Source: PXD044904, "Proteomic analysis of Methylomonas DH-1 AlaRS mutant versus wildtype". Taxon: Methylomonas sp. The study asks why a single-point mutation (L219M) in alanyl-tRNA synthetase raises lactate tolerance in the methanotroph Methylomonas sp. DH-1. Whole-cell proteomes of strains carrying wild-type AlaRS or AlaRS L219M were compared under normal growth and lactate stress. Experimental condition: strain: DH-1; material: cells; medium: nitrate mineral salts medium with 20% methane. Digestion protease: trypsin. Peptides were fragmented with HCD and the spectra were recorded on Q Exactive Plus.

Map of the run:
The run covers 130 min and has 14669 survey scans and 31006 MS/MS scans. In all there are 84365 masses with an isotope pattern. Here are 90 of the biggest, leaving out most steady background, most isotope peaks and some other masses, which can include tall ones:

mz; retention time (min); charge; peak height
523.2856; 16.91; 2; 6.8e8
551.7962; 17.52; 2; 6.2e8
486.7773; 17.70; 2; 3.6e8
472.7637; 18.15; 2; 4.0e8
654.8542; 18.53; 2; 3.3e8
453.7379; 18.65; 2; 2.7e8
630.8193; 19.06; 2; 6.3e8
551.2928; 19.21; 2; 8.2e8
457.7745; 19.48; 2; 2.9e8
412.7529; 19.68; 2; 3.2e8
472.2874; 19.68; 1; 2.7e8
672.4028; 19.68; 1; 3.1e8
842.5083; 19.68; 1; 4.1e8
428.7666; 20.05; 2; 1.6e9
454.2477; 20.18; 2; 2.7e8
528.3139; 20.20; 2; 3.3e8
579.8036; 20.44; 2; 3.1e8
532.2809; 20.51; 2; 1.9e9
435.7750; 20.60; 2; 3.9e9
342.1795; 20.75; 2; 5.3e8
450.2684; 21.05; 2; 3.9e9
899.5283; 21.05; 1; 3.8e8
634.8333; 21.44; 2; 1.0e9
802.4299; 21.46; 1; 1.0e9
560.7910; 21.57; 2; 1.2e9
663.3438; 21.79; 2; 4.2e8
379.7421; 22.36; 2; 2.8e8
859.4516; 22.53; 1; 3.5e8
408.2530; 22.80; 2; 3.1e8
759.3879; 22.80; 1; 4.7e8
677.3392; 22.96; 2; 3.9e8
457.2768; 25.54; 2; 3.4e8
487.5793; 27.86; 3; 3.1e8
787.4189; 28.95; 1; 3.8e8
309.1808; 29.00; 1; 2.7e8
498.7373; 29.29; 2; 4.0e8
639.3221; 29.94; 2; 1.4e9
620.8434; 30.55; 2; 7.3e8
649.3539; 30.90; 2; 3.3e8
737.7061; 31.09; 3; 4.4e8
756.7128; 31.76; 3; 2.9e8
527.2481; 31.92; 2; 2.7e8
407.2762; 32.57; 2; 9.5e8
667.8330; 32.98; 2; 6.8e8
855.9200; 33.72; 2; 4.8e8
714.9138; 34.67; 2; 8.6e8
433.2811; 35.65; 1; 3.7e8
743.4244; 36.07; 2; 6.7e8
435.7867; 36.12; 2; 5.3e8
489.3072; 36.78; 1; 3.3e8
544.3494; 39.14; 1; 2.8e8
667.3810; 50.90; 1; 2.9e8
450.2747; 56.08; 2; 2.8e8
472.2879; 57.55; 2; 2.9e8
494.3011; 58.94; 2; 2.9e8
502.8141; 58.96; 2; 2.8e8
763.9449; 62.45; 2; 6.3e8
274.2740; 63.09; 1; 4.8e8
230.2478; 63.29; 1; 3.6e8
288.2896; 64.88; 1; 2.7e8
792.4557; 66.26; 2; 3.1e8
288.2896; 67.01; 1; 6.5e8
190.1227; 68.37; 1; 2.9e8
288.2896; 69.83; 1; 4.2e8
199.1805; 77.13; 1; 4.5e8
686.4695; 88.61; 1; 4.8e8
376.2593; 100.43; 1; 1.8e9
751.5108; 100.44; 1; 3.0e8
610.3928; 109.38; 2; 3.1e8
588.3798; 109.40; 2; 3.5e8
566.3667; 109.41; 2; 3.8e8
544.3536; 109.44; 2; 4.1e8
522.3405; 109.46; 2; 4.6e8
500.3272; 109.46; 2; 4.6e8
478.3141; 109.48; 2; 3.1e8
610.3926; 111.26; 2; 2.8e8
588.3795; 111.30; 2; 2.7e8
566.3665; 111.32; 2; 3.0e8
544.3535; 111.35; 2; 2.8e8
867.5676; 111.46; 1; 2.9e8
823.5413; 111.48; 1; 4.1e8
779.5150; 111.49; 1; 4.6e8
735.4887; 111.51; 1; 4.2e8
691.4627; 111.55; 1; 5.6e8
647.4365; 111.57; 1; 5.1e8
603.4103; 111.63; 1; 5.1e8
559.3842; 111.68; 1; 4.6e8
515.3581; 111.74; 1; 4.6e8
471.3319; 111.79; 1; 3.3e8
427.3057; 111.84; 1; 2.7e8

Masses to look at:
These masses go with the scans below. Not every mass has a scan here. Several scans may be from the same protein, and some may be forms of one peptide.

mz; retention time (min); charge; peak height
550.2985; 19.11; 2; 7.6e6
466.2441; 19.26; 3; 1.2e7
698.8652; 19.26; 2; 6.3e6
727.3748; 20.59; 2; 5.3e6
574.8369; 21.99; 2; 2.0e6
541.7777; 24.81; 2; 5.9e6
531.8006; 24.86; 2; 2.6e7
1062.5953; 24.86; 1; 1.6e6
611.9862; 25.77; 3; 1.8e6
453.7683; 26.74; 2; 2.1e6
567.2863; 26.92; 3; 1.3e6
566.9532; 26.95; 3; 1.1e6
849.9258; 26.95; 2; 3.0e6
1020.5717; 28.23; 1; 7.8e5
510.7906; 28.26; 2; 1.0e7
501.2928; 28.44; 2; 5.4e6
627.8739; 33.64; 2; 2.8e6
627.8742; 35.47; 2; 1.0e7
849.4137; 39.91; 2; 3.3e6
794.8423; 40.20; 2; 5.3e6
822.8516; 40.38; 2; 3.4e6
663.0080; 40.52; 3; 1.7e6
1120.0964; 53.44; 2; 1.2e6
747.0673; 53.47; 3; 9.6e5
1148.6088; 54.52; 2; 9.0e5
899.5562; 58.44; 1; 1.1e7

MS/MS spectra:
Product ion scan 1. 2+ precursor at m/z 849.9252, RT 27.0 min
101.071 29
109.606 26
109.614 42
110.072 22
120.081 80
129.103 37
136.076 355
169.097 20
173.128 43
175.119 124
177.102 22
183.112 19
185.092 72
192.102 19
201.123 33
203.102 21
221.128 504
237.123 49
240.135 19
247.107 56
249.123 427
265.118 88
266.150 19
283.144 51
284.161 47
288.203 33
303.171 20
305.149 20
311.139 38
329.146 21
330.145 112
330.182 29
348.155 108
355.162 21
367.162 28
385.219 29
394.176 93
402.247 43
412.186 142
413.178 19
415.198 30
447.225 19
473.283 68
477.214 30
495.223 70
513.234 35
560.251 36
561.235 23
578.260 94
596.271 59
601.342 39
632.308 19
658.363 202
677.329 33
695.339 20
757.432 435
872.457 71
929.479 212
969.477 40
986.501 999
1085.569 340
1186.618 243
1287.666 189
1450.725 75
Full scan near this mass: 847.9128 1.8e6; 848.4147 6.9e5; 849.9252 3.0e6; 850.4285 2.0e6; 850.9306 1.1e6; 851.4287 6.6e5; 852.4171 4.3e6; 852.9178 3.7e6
Ion assignments:
m/z 175.119: y1
m/z 288.203: y2
m/z 402.247: y3
m/z 473.283: y4
m/z 601.342: y5
m/z 658.363: y6
m/z 757.432: y7
m/z 872.457: y8
m/z 929.479: y9
m/z 986.501: y10
m/z 1085.569: y11
m/z 1186.618: y12
m/z 1287.666: y13
m/z 1450.725: y14
m/z 249.123: b2
m/z 412.186: b3
m/z 513.234: b4
m/z 385.219: y3-17
m/z 969.477: y10-17
m/z 394.176: b3-18
m/z 495.223: b4-18
m/z 596.271: b5-18
m/z 695.339: b6-18
m/z 221.128: a2
m/z 173.128: int TV-28
m/z 183.112: int TV-18
m/z 185.092: int TT-18
m/z 201.123: int TV
m/z 203.102: int TT
m/z 237.123: int YT-28
m/z 247.107: int YT-18
m/z 265.118: int YT
m/z 283.144: int FY-28
m/z 311.139: int FY
m/z 329.146: int VGGD
m/z 101.071: imm. Q
m/z 120.081: imm. F
m/z 136.076: imm. Y
Leading candidate: TFYTTVGGDVGQANIR, probability 0.99

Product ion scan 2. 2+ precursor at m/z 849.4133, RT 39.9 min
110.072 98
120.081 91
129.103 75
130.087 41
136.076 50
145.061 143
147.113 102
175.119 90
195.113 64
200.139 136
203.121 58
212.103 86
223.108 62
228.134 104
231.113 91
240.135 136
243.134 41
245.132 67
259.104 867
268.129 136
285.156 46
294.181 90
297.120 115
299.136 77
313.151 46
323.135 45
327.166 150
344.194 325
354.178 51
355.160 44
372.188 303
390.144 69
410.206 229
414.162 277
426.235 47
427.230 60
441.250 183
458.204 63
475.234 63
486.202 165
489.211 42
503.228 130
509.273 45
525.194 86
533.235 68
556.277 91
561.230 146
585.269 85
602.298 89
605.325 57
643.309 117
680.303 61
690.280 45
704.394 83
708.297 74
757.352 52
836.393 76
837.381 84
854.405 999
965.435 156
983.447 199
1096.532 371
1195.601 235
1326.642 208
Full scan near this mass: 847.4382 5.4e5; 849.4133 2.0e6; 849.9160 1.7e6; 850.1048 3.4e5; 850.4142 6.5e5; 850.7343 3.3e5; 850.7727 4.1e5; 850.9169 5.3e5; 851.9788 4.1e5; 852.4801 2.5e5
Ion assignments:
m/z 147.113: y1
m/z 294.181: y2
m/z 441.250: y3
m/z 556.277: y4
m/z 643.309: y5
m/z 757.352: y6
m/z 854.405: y7
m/z 983.447: y8
m/z 1096.532: y9
m/z 1195.601: y10
m/z 1326.642: y11
m/z 145.061: b2
m/z 259.104: b3
m/z 372.188: b4
m/z 503.228: b5
m/z 602.298: b6
m/z 129.103: y1-18
m/z 130.087: y1-17
m/z 836.393: y7-18
m/z 837.381: y7-17
m/z 965.435: y8-18
m/z 354.178: b4-18
m/z 355.160: b4-17
m/z 486.202: b5-17
m/z 585.269: b6-17
m/z 344.194: a4
m/z 475.234: a5
m/z 200.139: int NI-28
m/z 212.103: int PN
m/z 228.134: int NI
m/z 243.134: int LE
m/z 245.132: int IM
m/z 285.156: int GNI
m/z 299.136: int PNS
m/z 414.162: int PNSD
m/z 561.230: int PNSDF
m/z 708.297: int PNSDFF
m/z 120.081: imm. F
Leading candidate: SGNIMVLEPNSDFFK, probability 0.99

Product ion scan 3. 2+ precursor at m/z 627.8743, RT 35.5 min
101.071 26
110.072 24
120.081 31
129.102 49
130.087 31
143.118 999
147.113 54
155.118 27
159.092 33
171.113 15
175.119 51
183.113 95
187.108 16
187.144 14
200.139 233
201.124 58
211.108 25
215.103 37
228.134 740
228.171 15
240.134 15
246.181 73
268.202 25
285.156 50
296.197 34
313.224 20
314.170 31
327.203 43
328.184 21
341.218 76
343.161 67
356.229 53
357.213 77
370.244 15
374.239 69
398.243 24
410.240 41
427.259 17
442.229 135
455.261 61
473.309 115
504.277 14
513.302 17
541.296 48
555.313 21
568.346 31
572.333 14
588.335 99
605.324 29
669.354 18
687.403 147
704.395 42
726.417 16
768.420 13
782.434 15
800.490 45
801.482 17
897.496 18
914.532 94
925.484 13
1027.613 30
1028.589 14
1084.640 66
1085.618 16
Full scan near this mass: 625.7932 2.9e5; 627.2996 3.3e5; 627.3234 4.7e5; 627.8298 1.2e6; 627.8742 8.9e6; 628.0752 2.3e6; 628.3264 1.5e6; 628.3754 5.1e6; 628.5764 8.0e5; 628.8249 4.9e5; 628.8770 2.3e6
Ion assignments:
m/z 147.113: y1
m/z 246.181: y2
m/z 374.239: y3
m/z 473.309: y4
m/z 588.335: y5
m/z 687.403: y6
m/z 800.490: y7
m/z 914.532: y8
m/z 1027.613: y9
m/z 1084.640: y10
m/z 171.113: b1
m/z 228.134: b2
m/z 341.218: b3
m/z 455.261: b4
m/z 568.346: b5
m/z 782.434: b7
m/z 129.102: y1-18
m/z 130.087: y1-17
m/z 228.171: y2-18
m/z 356.229: y3-18
m/z 357.213: y3-17
m/z 897.496: y8-17
m/z 143.118: a1
m/z 200.139: a2
m/z 313.224: a3
m/z 187.108: int VD-28
m/z 215.103: int VD
m/z 285.156: int GIN
m/z 314.170: int VDV
m/z 327.203: int NIV
m/z 328.184: int IVD
m/z 343.161: int DVQ
m/z 398.243: int GINI
m/z 442.229: int NIVD
m/z 101.071: imm. Q
Leading candidate: [Carbamidomethyl]-LGINIVDVQVK, probability 0.90

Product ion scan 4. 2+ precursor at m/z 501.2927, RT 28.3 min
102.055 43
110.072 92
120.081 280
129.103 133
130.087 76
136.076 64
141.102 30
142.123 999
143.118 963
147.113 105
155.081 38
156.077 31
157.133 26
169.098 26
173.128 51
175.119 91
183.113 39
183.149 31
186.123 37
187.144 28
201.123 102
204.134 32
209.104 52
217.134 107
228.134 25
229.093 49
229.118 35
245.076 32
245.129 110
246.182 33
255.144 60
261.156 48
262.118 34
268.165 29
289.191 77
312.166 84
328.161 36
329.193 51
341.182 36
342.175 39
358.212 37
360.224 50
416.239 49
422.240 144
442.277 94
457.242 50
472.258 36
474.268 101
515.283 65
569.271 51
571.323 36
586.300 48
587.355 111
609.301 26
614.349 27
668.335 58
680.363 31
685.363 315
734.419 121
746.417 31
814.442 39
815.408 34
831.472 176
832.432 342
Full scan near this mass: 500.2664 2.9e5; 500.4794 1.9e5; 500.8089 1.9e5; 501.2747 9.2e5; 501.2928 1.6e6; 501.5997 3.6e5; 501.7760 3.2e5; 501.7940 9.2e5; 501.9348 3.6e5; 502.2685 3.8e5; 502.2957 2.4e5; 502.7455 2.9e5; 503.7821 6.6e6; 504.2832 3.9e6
Ion assignments:
m/z 147.113: y1
m/z 246.182: y2
m/z 360.224: y3
m/z 474.268: y4
m/z 587.355: y5
m/z 734.419: y6
m/z 831.472: y7
m/z 416.239: y7^2+
m/z 268.165: b2
m/z 129.103: y1-18
m/z 130.087: y1-17
m/z 457.242: y4-17
m/z 814.442: y7-17
m/z 143.118: a1
m/z 328.161: int NNV
m/z 342.175: int INN
m/z 358.212: int PFI
m/z 472.258: int PFIN
m/z 586.300: int PFINN
m/z 685.363: int PFINNV
m/z 120.081: imm. F
Leading candidate: [Carbamidomethyl]-IPFINNVK, probability 0.75; or [Carbamidomethyl]-LPFINNVK, probability 0.15

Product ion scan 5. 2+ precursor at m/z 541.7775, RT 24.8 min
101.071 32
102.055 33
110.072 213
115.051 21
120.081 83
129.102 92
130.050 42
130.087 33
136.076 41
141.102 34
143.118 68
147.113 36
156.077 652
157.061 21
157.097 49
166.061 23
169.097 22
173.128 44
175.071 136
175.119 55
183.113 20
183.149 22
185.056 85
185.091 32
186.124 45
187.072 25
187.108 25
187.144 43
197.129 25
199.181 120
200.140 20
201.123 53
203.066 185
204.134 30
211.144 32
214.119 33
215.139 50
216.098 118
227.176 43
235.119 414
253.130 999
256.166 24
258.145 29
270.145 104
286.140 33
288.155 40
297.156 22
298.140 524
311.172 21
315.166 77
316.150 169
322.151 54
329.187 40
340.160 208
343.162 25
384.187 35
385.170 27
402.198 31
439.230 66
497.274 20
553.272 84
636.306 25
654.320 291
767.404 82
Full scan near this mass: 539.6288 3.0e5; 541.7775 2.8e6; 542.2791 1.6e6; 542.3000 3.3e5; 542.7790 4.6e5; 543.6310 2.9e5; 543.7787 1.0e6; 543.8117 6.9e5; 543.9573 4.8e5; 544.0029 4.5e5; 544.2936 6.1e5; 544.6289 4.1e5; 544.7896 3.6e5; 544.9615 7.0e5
Ion assignments:
m/z 156.077: y1
m/z 253.130: y2
m/z 340.160: y3
m/z 439.230: y4
m/z 553.272: y5
m/z 654.320: y6
m/z 767.404: y7
m/z 203.066: b2
m/z 316.150: b3
m/z 235.119: y2-18
m/z 322.151: y3-18
m/z 636.306: y6-18
m/z 185.056: b2-18
m/z 298.140: b3-18
m/z 175.071: a2
m/z 288.155: a3
m/z 157.097: int SP-28
m/z 169.097: int VS-18
m/z 173.128: int SL-28
m/z 183.113: int SL-18
m/z 185.091: int SP
m/z 186.124: int NV-28
m/z 187.108: int VS
m/z 187.144: int IT-28
m/z 197.129: int IT-18
m/z 199.181: int LI-28
m/z 201.123: int SL
m/z 214.119: int NV
m/z 215.139: int IT
m/z 216.098: int TN
m/z 227.176: int LI
m/z 297.156: int TNV-18
m/z 315.166: int TNV
m/z 402.198: int TNVS
m/z 110.072: imm. H
Leading candidate: DSLITNVSPH, probability 0.99

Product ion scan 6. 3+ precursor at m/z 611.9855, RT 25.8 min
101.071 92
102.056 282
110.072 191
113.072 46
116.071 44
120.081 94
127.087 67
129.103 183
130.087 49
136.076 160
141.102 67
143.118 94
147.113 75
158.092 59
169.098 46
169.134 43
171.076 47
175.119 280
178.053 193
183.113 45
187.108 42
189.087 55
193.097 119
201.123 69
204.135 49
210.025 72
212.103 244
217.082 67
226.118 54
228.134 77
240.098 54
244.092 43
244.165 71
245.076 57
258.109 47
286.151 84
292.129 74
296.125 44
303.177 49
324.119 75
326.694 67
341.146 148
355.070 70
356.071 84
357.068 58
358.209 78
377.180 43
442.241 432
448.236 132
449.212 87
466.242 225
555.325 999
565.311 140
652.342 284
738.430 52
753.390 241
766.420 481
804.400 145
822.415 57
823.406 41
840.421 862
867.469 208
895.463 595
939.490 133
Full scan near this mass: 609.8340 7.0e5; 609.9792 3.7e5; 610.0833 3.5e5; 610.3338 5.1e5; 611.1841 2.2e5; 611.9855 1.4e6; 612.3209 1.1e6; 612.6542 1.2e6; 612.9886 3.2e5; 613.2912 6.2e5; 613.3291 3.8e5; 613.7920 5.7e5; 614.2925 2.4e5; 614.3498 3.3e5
Ion assignments:
m/z 175.119: y1
m/z 303.177: y2
m/z 466.242: y3
m/z 565.311: y4
m/z 652.342: y5
m/z 753.390: y6
m/z 840.421: y7
m/z 939.490: y8
m/z 442.241: b3
m/z 555.325: b4
m/z 326.694: b5^2+
m/z 766.420: b6
m/z 895.463: b7
m/z 448.236: b7^2+
m/z 158.092: y1-17
m/z 286.151: y2-17
m/z 449.212: y3-17
m/z 822.415: y7-18
m/z 738.430: a6
m/z 867.469: a7
m/z 169.098: int VS-18
m/z 171.076: int ST-18
m/z 187.108: int VS
m/z 189.087: int ST
m/z 212.103: int PN
m/z 244.092: int NE
m/z 292.129: int YQ
m/z 341.146: int PNE
m/z 101.071: imm. Q
m/z 102.056: imm. E
m/z 136.076: imm. Y
Leading candidate: [Carbamidomethyl]-RIDLPNEVSTSVYQR, probability 0.70; or something else, probability 0.30

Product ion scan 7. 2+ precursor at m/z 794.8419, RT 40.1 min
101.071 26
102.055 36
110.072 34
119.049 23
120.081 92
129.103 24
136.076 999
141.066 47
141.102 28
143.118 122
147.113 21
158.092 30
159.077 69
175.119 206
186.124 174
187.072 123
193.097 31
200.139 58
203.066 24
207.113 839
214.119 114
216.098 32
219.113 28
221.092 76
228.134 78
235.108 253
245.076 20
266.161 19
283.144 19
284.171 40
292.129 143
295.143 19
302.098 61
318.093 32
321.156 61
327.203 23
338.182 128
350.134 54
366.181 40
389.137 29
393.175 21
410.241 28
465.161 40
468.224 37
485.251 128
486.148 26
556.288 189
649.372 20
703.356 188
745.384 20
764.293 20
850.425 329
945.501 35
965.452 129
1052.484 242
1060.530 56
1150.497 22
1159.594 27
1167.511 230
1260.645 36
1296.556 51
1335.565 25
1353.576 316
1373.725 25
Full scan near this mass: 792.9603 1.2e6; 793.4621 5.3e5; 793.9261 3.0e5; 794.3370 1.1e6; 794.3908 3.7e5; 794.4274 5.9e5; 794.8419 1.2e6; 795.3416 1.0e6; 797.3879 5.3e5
Ion assignments:
m/z 175.119: y1
m/z 338.182: y2
m/z 485.251: y3
m/z 556.288: y4
m/z 703.356: y5
m/z 850.425: y6
m/z 965.452: y7
m/z 1052.484: y8
m/z 1167.511: y9
m/z 1296.556: y10
m/z 1353.576: y11
m/z 235.108: b2
m/z 292.129: b3
m/z 158.092: y1-17
m/z 321.156: y2-17
m/z 468.224: y3-17
m/z 1335.565: y11-18
m/z 207.113: a2
m/z 159.077: int GE-28
m/z 187.072: int GE
m/z 193.097: int YG-28
m/z 203.066: int DS
m/z 219.113: int FA
m/z 221.092: int YG
m/z 245.076: int ED
m/z 295.143: int FF
m/z 302.098: int GED
m/z 318.093: int DSD
m/z 350.134: int YGE
m/z 366.181: int FFA
m/z 465.161: int YGED
m/z 102.055: imm. E
m/z 120.081: imm. F
m/z 136.076: imm. Y
Leading candidate: AYGEDSDFFAFYR selected as M+1, probability 0.99

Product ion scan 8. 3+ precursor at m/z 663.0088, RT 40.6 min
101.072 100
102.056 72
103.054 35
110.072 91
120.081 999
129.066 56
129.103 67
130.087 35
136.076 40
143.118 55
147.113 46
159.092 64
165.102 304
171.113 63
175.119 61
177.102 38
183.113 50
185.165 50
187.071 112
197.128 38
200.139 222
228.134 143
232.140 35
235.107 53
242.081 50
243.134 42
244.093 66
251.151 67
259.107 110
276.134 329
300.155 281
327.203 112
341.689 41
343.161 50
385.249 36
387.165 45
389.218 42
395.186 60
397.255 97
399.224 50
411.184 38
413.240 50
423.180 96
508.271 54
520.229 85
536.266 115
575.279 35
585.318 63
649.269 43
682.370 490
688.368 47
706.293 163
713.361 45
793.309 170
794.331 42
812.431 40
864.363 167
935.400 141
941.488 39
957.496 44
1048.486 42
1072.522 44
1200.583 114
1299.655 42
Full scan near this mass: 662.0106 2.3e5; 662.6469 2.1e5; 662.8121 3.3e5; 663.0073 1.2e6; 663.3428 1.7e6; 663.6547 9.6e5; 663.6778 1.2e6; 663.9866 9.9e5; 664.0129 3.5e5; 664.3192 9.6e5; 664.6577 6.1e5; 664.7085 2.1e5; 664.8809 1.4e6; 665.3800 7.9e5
Ion assignments:
m/z 147.113: y1
m/z 397.255: y3
m/z 585.318: y5
m/z 682.370: y6
m/z 341.689: y6^2+
m/z 957.496: y8
m/z 1072.522: y9
m/z 1200.583: y11
m/z 1299.655: y12
m/z 276.134: b2
m/z 389.218: b3
m/z 575.279: b5
m/z 688.368: b6
m/z 129.103: y1-18
m/z 130.087: y1-17
m/z 259.107: b2-17
m/z 129.066: int GA
m/z 143.118: int LG-28
m/z 171.113: int LG
m/z 187.071: int GE
m/z 243.134: int EI
m/z 244.093: int GAD
m/z 251.151: int HL
m/z 300.155: int LGE
m/z 343.161: int VGAD
m/z 399.224: int GEIV
m/z 413.240: int LGEI
m/z 423.180: int PGMH
m/z 536.266: int PGMHL
m/z 101.072: imm. Q
m/z 102.056: imm. E
m/z 110.072: imm. H
m/z 120.081: imm. F
Leading candidate: FQLGEIVGADFQPGMHLK, probability 0.99
Probable second peptide in the scan: NLVWAEVEIAASGEC[Carbamidomethyl]QGR/3 at m/z 663.65, with y1 175.119, b2 228.134, y2 232.140, b3 327.203, y4 520.229, y5 649.269, y6 706.293, b6 713.361, b7 812.431, y8 864.363, y9 935.400, y10 1048.486

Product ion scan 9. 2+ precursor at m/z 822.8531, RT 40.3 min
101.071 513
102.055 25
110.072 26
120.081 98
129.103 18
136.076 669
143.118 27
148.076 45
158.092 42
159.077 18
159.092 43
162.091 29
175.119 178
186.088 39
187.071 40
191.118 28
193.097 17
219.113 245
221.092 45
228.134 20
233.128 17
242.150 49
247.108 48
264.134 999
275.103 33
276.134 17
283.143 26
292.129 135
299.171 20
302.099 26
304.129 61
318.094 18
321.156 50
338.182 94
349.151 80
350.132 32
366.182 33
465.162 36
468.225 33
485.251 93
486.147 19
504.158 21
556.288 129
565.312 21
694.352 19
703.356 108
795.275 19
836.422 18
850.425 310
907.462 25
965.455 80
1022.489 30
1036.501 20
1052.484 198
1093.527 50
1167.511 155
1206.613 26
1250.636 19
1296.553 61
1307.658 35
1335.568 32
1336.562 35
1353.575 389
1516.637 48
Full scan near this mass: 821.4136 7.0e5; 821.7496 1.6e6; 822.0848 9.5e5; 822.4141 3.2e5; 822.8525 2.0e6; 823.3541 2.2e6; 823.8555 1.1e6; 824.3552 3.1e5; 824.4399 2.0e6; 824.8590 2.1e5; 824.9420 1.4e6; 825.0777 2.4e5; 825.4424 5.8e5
Ion assignments:
m/z 175.119: y1
m/z 338.182: y2
m/z 485.251: y3
m/z 556.288: y4
m/z 703.356: y5
m/z 850.425: y6
m/z 965.455: y7
m/z 1052.484: y8
m/z 1167.511: y9
m/z 1296.553: y10
m/z 1353.575: y11
m/z 1516.637: y12
m/z 292.129: b2
m/z 349.151: b3
m/z 795.275: b7
m/z 158.092: y1-17
m/z 468.225: y3-17
m/z 1335.568: y11-18
m/z 101.071: a1
m/z 264.134: a2
m/z 321.156: a3
m/z 159.077: int GE-28
m/z 187.071: int GE
m/z 191.118: int FA-28
m/z 193.097: int YG-28
m/z 219.113: int FA
m/z 221.092: int YG
m/z 302.099: int GED
m/z 318.094: int DSD
m/z 366.182: int FFA
m/z 465.162: int YGED
m/z 102.055: imm. E
m/z 120.081: imm. F
m/z 136.076: imm. Y
m/z 1336.562: y11-18 13C
Leading candidate: [Carbamidomethyl]-AYGEDSDFFAFYR, probability 0.65; or something else, probability 0.35

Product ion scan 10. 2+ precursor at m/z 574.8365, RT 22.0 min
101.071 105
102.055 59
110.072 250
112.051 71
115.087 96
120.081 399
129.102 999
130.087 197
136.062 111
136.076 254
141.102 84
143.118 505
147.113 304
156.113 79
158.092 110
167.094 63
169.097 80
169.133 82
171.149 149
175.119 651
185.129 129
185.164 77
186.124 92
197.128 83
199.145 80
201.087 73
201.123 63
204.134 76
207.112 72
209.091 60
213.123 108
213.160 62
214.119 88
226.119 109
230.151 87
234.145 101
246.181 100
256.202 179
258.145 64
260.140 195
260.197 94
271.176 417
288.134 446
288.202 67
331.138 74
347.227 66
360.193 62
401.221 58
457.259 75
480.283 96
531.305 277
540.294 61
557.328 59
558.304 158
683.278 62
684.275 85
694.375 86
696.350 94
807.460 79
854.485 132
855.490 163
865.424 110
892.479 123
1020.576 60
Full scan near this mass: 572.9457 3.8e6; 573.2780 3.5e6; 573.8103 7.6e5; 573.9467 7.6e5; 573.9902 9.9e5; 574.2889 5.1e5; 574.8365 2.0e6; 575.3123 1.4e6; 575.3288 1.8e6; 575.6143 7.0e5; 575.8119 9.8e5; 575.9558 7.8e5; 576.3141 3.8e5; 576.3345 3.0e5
Ion assignments:
m/z 147.113: y1
m/z 246.181: y2
m/z 480.283: y4
m/z 694.375: y6
m/z 807.460: y7
m/z 1020.576: y9
m/z 129.102: y1-18
m/z 130.087: y1-17
m/z 226.119: b2-17
m/z 120.081: imm. F
Leading candidate: KNVIVDSFVK, probability 0.90

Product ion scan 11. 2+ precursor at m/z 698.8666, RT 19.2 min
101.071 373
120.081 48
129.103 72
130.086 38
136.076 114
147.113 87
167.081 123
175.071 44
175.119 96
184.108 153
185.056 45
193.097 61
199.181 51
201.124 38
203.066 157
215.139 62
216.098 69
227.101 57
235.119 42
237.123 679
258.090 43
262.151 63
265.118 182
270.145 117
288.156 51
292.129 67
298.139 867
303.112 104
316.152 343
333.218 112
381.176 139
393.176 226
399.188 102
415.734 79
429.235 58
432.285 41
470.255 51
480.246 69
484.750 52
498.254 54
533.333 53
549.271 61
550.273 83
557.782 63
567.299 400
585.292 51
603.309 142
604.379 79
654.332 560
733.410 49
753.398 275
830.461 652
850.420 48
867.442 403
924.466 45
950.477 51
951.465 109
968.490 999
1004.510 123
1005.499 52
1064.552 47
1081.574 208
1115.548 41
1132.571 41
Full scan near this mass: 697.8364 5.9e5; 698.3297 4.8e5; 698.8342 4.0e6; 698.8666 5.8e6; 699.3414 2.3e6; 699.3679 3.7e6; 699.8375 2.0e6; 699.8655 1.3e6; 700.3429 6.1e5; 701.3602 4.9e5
Relative to scan 5, this peptide measures about 314.18 Da heavier. The peaks in common include that scan's b2 and b3. Shifted by that mass: scan 5's y2 to 567.299 (y5 here), y3 to 654.332 (y6 here), y4 to 753.398 (y7 here), y5 to 867.442 (y8 here), y6 to 968.490 (y9 here).
Ion assignments:
m/z 175.119: y1
m/z 262.151: y2
m/z 567.299: y5
m/z 654.332: y6
m/z 753.398: y7
m/z 867.442: y8
m/z 968.490: y9
m/z 484.750: y9^2+
m/z 1081.574: y10
m/z 203.066: b2
m/z 316.152: b3
m/z 429.235: b4
m/z 550.273: y5-17
m/z 850.420: y8-17
m/z 950.477: y9-18
m/z 951.465: y9-17
m/z 185.056: b2-18
m/z 298.139: b3-18
m/z 175.071: a2
m/z 288.156: a3
m/z 201.124: int SL
m/z 215.139: int IT
m/z 216.098: int TN
m/z 235.119: int PH
Leading candidate: DSLITNVSPHASR, probability 0.90

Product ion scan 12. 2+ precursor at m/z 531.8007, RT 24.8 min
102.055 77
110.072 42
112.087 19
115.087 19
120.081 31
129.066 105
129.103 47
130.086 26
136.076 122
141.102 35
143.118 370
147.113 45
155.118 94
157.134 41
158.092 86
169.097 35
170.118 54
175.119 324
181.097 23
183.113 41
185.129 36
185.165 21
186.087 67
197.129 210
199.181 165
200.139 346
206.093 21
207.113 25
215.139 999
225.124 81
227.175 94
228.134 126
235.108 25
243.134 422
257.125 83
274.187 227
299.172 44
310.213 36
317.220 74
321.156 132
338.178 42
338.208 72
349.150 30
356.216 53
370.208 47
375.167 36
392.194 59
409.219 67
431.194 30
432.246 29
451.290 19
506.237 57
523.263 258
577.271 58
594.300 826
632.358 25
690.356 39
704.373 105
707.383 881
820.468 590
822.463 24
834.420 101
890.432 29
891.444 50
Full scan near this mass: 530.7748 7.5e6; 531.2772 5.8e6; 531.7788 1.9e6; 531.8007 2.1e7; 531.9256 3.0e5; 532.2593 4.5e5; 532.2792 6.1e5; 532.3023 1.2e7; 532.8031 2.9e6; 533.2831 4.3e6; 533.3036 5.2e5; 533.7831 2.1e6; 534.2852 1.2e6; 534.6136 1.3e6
Ion assignments:
m/z 175.119: y1
m/z 409.219: y3
m/z 523.263: y4
m/z 594.300: y5
m/z 707.383: y6
m/z 820.468: y7
m/z 243.134: b2
m/z 356.216: b3
m/z 158.092: y1-17
m/z 321.156: y2-17
m/z 392.194: y3-17
m/z 506.237: y4-17
m/z 577.271: y5-17
m/z 690.356: y6-17
m/z 225.124: b2-18
m/z 338.208: b3-18
m/z 451.290: b4-18
m/z 102.055: a1
m/z 215.139: a2
m/z 157.134: int LA-28
m/z 185.129: int LA
m/z 186.087: int AN
m/z 199.181: int II-28
m/z 207.113: int AY-28
m/z 227.175: int II
m/z 235.108: int AY
m/z 257.125: int ANA
m/z 299.172: int LAN
m/z 349.150: int NAY
m/z 370.208: int LANA
m/z 112.087: imm. R-17
m/z 136.076: imm. Y
Leading candidate: EIILANAYR, probability 0.99

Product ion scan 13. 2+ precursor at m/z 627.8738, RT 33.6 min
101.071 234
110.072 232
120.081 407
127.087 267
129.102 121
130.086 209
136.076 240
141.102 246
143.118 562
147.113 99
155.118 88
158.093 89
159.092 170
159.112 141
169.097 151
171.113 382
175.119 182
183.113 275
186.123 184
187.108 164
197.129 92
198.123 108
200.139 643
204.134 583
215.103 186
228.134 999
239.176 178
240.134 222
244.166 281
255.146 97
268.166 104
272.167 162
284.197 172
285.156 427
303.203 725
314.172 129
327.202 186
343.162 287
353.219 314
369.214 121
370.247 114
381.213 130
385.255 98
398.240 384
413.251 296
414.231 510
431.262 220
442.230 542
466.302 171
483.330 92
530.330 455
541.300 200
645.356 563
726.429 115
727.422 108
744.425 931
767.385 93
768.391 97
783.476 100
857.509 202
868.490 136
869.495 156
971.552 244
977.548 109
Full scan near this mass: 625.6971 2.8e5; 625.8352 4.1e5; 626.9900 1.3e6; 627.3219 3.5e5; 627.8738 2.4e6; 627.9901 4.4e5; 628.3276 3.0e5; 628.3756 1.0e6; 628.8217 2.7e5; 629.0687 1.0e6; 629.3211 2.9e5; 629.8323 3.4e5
Ion assignments: -
Leading candidate: none found

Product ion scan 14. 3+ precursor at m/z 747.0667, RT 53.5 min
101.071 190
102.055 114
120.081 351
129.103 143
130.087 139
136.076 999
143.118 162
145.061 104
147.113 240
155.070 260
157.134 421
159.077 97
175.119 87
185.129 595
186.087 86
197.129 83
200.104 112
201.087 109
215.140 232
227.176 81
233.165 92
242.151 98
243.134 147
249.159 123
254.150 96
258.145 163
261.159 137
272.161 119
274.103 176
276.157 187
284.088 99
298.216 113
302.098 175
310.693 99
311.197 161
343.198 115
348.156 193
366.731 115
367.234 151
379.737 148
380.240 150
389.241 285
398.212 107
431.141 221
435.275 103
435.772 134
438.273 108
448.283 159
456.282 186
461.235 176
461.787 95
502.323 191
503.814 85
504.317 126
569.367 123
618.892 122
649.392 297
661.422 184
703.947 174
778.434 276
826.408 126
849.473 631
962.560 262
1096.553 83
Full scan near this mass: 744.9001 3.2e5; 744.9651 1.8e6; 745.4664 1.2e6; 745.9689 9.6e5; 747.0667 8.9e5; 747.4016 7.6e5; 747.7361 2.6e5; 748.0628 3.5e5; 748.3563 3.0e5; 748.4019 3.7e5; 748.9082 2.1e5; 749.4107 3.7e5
Ion assignments:
m/z 147.113: y1
m/z 276.157: y2
m/z 389.241: y3
m/z 502.323: y4
m/z 649.392: y5
m/z 778.434: y6
m/z 849.473: y7
m/z 962.560: y8
m/z 185.129: b2
m/z 298.216: b3
m/z 456.282: b5
m/z 569.367: b6
m/z 129.103: y1-18
m/z 130.087: y1-17
m/z 258.145: y2-18
m/z 438.273: b5-18
m/z 157.134: a2
m/z 145.061: int GS
m/z 159.077: int TG
m/z 186.087: int GQ
m/z 197.129: int IT-18
m/z 201.087: int AE
m/z 215.140: int IT
m/z 227.176: int LI
m/z 233.165: int FL-28
m/z 243.134: int LE
m/z 254.150: int ITG-18
m/z 261.159: int FL
m/z 272.161: int ITG
m/z 348.156: int AEF
m/z 101.071: imm. Q
m/z 102.055: imm. E
m/z 120.081: imm. F
m/z 136.076: imm. Y
Leading candidate: ALITGITGQDGSYLAEFLLEK, probability 0.99

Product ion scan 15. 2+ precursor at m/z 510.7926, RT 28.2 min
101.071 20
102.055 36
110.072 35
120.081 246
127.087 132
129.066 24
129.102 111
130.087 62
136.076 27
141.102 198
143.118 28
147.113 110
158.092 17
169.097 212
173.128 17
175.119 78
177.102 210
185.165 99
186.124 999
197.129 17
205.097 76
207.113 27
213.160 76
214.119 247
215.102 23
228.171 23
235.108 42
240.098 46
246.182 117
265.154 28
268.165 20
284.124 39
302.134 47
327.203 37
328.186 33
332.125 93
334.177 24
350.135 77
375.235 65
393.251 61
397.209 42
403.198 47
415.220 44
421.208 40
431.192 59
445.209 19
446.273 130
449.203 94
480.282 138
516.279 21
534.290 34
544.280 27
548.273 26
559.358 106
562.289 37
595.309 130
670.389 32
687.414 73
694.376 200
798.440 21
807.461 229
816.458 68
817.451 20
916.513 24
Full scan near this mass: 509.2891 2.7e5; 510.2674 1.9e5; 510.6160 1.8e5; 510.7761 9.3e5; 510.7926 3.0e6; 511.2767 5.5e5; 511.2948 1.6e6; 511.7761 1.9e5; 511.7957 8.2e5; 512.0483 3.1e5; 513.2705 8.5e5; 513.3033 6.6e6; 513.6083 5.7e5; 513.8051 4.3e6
Against scan 10, the neutral mass is about 128.09 Da lighter. The peaks in common include that scan's y1, y2, y4, y6 and y7.
Ion assignments:
m/z 147.113: y1
m/z 246.182: y2
m/z 393.251: y3
m/z 480.282: y4
m/z 595.309: y5
m/z 694.376: y6
m/z 807.461: y7
m/z 214.119: b2
m/z 327.203: b3
m/z 129.102: y1-18
m/z 130.087: y1-17
m/z 228.171: y2-18
m/z 186.124: a2
m/z 185.165: int VI-28
m/z 207.113: int SF-28
m/z 213.160: int VI
m/z 215.102: int VD
m/z 235.108: int SF
m/z 284.124: int VDS-18
m/z 302.134: int VDS
m/z 328.186: int IVD
m/z 332.125: int DSF-18
m/z 334.177: int SFV
m/z 350.135: int DSF
m/z 415.220: int IVDS
m/z 449.203: int VDSF
m/z 120.081: imm. F
Leading candidate: NVIVDSFVK, probability 0.90
Probable second peptide in the scan: GFEQLASLR/2 at m/z 510.78, with y1 175.119, b2 205.097, y3 375.235, y4 446.273, y5 559.358, y6 687.414, y7 816.458

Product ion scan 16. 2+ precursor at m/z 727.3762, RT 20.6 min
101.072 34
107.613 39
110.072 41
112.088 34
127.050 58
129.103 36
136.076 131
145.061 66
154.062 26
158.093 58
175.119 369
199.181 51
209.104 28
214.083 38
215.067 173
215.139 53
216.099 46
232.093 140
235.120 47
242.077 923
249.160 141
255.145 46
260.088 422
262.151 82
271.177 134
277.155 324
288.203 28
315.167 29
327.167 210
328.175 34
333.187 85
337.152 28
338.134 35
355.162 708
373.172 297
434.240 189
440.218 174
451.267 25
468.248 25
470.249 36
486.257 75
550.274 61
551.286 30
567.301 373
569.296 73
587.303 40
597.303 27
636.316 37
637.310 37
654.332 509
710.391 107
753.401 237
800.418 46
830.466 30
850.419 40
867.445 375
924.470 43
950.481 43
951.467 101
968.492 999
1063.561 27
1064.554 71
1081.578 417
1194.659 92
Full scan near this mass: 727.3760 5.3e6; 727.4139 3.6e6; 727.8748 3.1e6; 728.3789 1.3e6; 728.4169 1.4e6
Compared with scan 11, this peptide measures about 57.02 Da heavier. Recurring here: scan 11's y1, y2, y5, y6, y7, y8, y9 and y10. Shifted by that mass: that scan's b2 to 260.088, b3 to 373.172, b4 to 486.257.
Ion assignments:
m/z 175.119: y1
m/z 262.151: y2
m/z 333.187: y3
m/z 470.249: y4
m/z 567.301: y5
m/z 654.332: y6
m/z 753.401: y7
m/z 867.445: y8
m/z 968.492: y9
m/z 1081.578: y10
m/z 1194.659: y11
m/z 260.088: b2
m/z 373.172: b3
m/z 486.257: b4
m/z 587.303: b5
m/z 800.418: b7
m/z 158.093: y1-17
m/z 550.274: y5-17
m/z 636.316: y6-18
m/z 637.310: y6-17
m/z 850.419: y8-17
m/z 950.481: y9-18
m/z 951.467: y9-17
m/z 1063.561: y10-18
m/z 1064.554: y10-17
m/z 242.077: b2-18
m/z 355.162: b3-18
m/z 468.248: b4-18
m/z 569.296: b5-18
m/z 145.061: a1
m/z 232.093: a2
m/z 209.104: int HA
m/z 215.139: int IT
m/z 216.099: int TN
m/z 235.120: int PH
m/z 315.167: int TNV
m/z 110.072: imm. H
m/z 112.088: imm. R-17
Leading candidate: [Carbamidomethyl]-DSLITNVSPHASR, probability 0.65; or D[Carbamidomethyl]SLITNVSPHASR, probability 0.05; or something else, probability 0.30

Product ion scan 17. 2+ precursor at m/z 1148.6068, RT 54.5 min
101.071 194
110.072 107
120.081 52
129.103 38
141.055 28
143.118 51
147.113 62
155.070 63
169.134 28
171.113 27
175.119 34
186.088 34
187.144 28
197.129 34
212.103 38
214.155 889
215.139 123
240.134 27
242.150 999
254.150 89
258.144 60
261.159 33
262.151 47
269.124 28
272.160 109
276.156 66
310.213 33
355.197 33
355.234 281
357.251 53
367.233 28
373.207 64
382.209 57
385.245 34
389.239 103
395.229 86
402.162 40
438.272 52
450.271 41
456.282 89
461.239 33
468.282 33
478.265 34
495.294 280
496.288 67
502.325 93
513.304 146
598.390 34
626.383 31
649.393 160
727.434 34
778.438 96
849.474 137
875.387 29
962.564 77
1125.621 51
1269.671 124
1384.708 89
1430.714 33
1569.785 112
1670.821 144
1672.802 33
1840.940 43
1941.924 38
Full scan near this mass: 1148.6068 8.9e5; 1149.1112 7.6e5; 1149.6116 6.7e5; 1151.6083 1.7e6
Compared with scan 14, this peptide measures about 57.02 Da heavier. Shared peaks include scan 14's y1, y2, y3, y4, y5, y6, y7 and y8. Moved by the same mass: scan 14's b2 to 242.150, b3 to 355.234, b5 to 513.304, b6 to 626.383.
Ion assignments:
m/z 147.113: y1
m/z 276.156: y2
m/z 389.239: y3
m/z 502.325: y4
m/z 649.393: y5
m/z 778.438: y6
m/z 849.474: y7
m/z 962.564: y8
m/z 1125.621: y9
m/z 1269.671: y11
m/z 1384.708: y12
m/z 1569.785: y14
m/z 1670.821: y15
m/z 1840.940: y17
m/z 242.150: b2
m/z 355.234: b3
m/z 456.282: b4
m/z 513.304: b5
m/z 626.383: b6
m/z 727.434: b7
m/z 129.103: y1-18
m/z 258.144: y2-18
m/z 438.272: b4-18
m/z 495.294: b5-18
m/z 1430.714: b14-17
m/z 101.071: a1
m/z 214.155: a2
m/z 598.390: a6
m/z 143.118: int GI-28
m/z 171.113: int GI
m/z 186.088: int GQ
m/z 187.144: int IT-28
m/z 197.129: int IT-18
m/z 215.139: int IT
m/z 254.150: int ITG-18
m/z 261.159: int FL
m/z 272.160: int ITG
m/z 373.207: int TGIT
m/z 385.245: int LITG
m/z 402.162: int TGQD
m/z 461.239: int LAEF
m/z 120.081: imm. F
Leading candidate: [Carbamidomethyl]-ALITGITGQDGSYLAEFLLEK, probability 0.70; or something else, probability 0.30

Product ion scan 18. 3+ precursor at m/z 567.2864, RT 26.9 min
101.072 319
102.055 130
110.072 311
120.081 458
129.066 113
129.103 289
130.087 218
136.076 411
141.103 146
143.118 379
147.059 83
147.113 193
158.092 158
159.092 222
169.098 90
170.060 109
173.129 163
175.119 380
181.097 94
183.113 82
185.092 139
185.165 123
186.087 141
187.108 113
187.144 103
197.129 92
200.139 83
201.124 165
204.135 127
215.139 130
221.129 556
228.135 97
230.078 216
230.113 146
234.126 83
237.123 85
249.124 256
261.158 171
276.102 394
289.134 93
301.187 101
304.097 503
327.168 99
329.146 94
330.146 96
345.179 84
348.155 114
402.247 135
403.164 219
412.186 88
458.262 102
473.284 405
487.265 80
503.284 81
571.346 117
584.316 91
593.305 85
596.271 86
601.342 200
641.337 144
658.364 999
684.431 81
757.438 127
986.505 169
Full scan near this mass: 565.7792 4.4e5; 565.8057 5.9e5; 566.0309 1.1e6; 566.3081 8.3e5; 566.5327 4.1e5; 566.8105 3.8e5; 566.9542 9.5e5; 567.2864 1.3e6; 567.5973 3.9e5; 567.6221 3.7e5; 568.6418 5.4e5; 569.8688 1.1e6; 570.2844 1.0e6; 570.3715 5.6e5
Ion assignments:
m/z 175.119: y1
m/z 402.247: y3
m/z 473.284: y4
m/z 601.342: y5
m/z 658.364: y6
m/z 757.438: y7
m/z 986.505: y10
m/z 249.124: b2
m/z 412.186: b3
m/z 158.092: y1-17
m/z 584.316: y5-17
m/z 641.337: y6-17
m/z 596.271: b5-18
m/z 221.129: a2
m/z 230.078: int GGD
m/z 329.146: int VGGD
m/z 101.072: imm. Q
m/z 120.081: imm. F
m/z 136.076: imm. Y
Leading candidate: TFYTTVGGDVGQANIR selected as M+1, probability 0.99

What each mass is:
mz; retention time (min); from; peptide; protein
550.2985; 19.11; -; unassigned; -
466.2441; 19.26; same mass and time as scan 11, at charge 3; DSLITNVSPHASR; Protein HflC (A0A177N3D8)
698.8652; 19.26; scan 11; DSLITNVSPHASR; Protein HflC (A0A177N3D8)
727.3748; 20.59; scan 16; [Carbamidomethyl]-DSLITNVSPHASR (uncertain); Protein HflC (A0A177N3D8), if the peptide is right
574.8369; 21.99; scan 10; KNVIVDSFVK; Protein HflC (A0A177N3D8)
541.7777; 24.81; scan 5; DSLITNVSPH; Protein HflC (A0A177N3D8)
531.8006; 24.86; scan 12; EIILANAYR; Protein HflC (A0A177N3D8)
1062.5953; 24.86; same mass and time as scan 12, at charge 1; EIILANAYR; Protein HflC (A0A177N3D8)
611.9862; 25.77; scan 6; [Carbamidomethyl]-RIDLPNEVSTSVYQR (uncertain); Protein HflC (A0A177N3D8), if the peptide is right
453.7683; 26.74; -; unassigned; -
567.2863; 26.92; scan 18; TFYTTVGGDVGQANIR selected as M+1; Protein HflC (A0A177N3D8)
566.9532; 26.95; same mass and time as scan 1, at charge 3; TFYTTVGGDVGQANIR; Protein HflC (A0A177N3D8)
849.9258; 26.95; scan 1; TFYTTVGGDVGQANIR; Protein HflC (A0A177N3D8)
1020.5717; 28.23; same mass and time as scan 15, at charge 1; NVIVDSFVK; Protein HflC (A0A177N3D8)
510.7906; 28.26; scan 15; NVIVDSFVK; Protein HflC (A0A177N3D8)
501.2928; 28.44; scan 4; [Carbamidomethyl]-IPFINNVK (I or L uncertain); Protein HflC (A0A177N3D8)
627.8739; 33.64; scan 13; unassigned; -
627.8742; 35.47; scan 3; [Carbamidomethyl]-LGINIVDVQVK; Protein HflC (A0A177N3D8)
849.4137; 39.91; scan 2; SGNIMVLEPNSDFFK; Protein HflC (A0A177N3D8)
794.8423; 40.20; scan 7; AYGEDSDFFAFYR selected as M+1; Protein HflC (A0A177N3D8)
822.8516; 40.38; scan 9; [Carbamidomethyl]-AYGEDSDFFAFYR (uncertain); Protein HflC (A0A177N3D8), if the peptide is right
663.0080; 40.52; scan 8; FQLGEIVGADFQPGMHLK; Protein HflC (A0A177N3D8)
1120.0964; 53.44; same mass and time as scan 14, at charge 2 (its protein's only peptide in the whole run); ALITGITGQDGSYLAEFLLEK; gmd (rests on one peptide)
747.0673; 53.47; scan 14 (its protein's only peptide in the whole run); ALITGITGQDGSYLAEFLLEK; gmd (rests on one peptide)
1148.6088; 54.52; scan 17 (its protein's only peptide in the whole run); [Carbamidomethyl]-ALITGITGQDGSYLAEFLLEK (uncertain); gmd, if the peptide is right (rests on one peptide)
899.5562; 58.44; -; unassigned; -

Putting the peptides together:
- Scans 1, 2, 3, 4, 5, 7, 8, 10, 11, 12, 15 and 18: 11 peptides of Protein HflC (A1507_02670, A0A177N3D8, Methylomonas koyamae). These scans cover residues 32-57, 79-88, 96-111, 142-165, 212-220, 240-252 and 264-278 of its 284 residues. Scans 6, 9 and 16 may belong here too.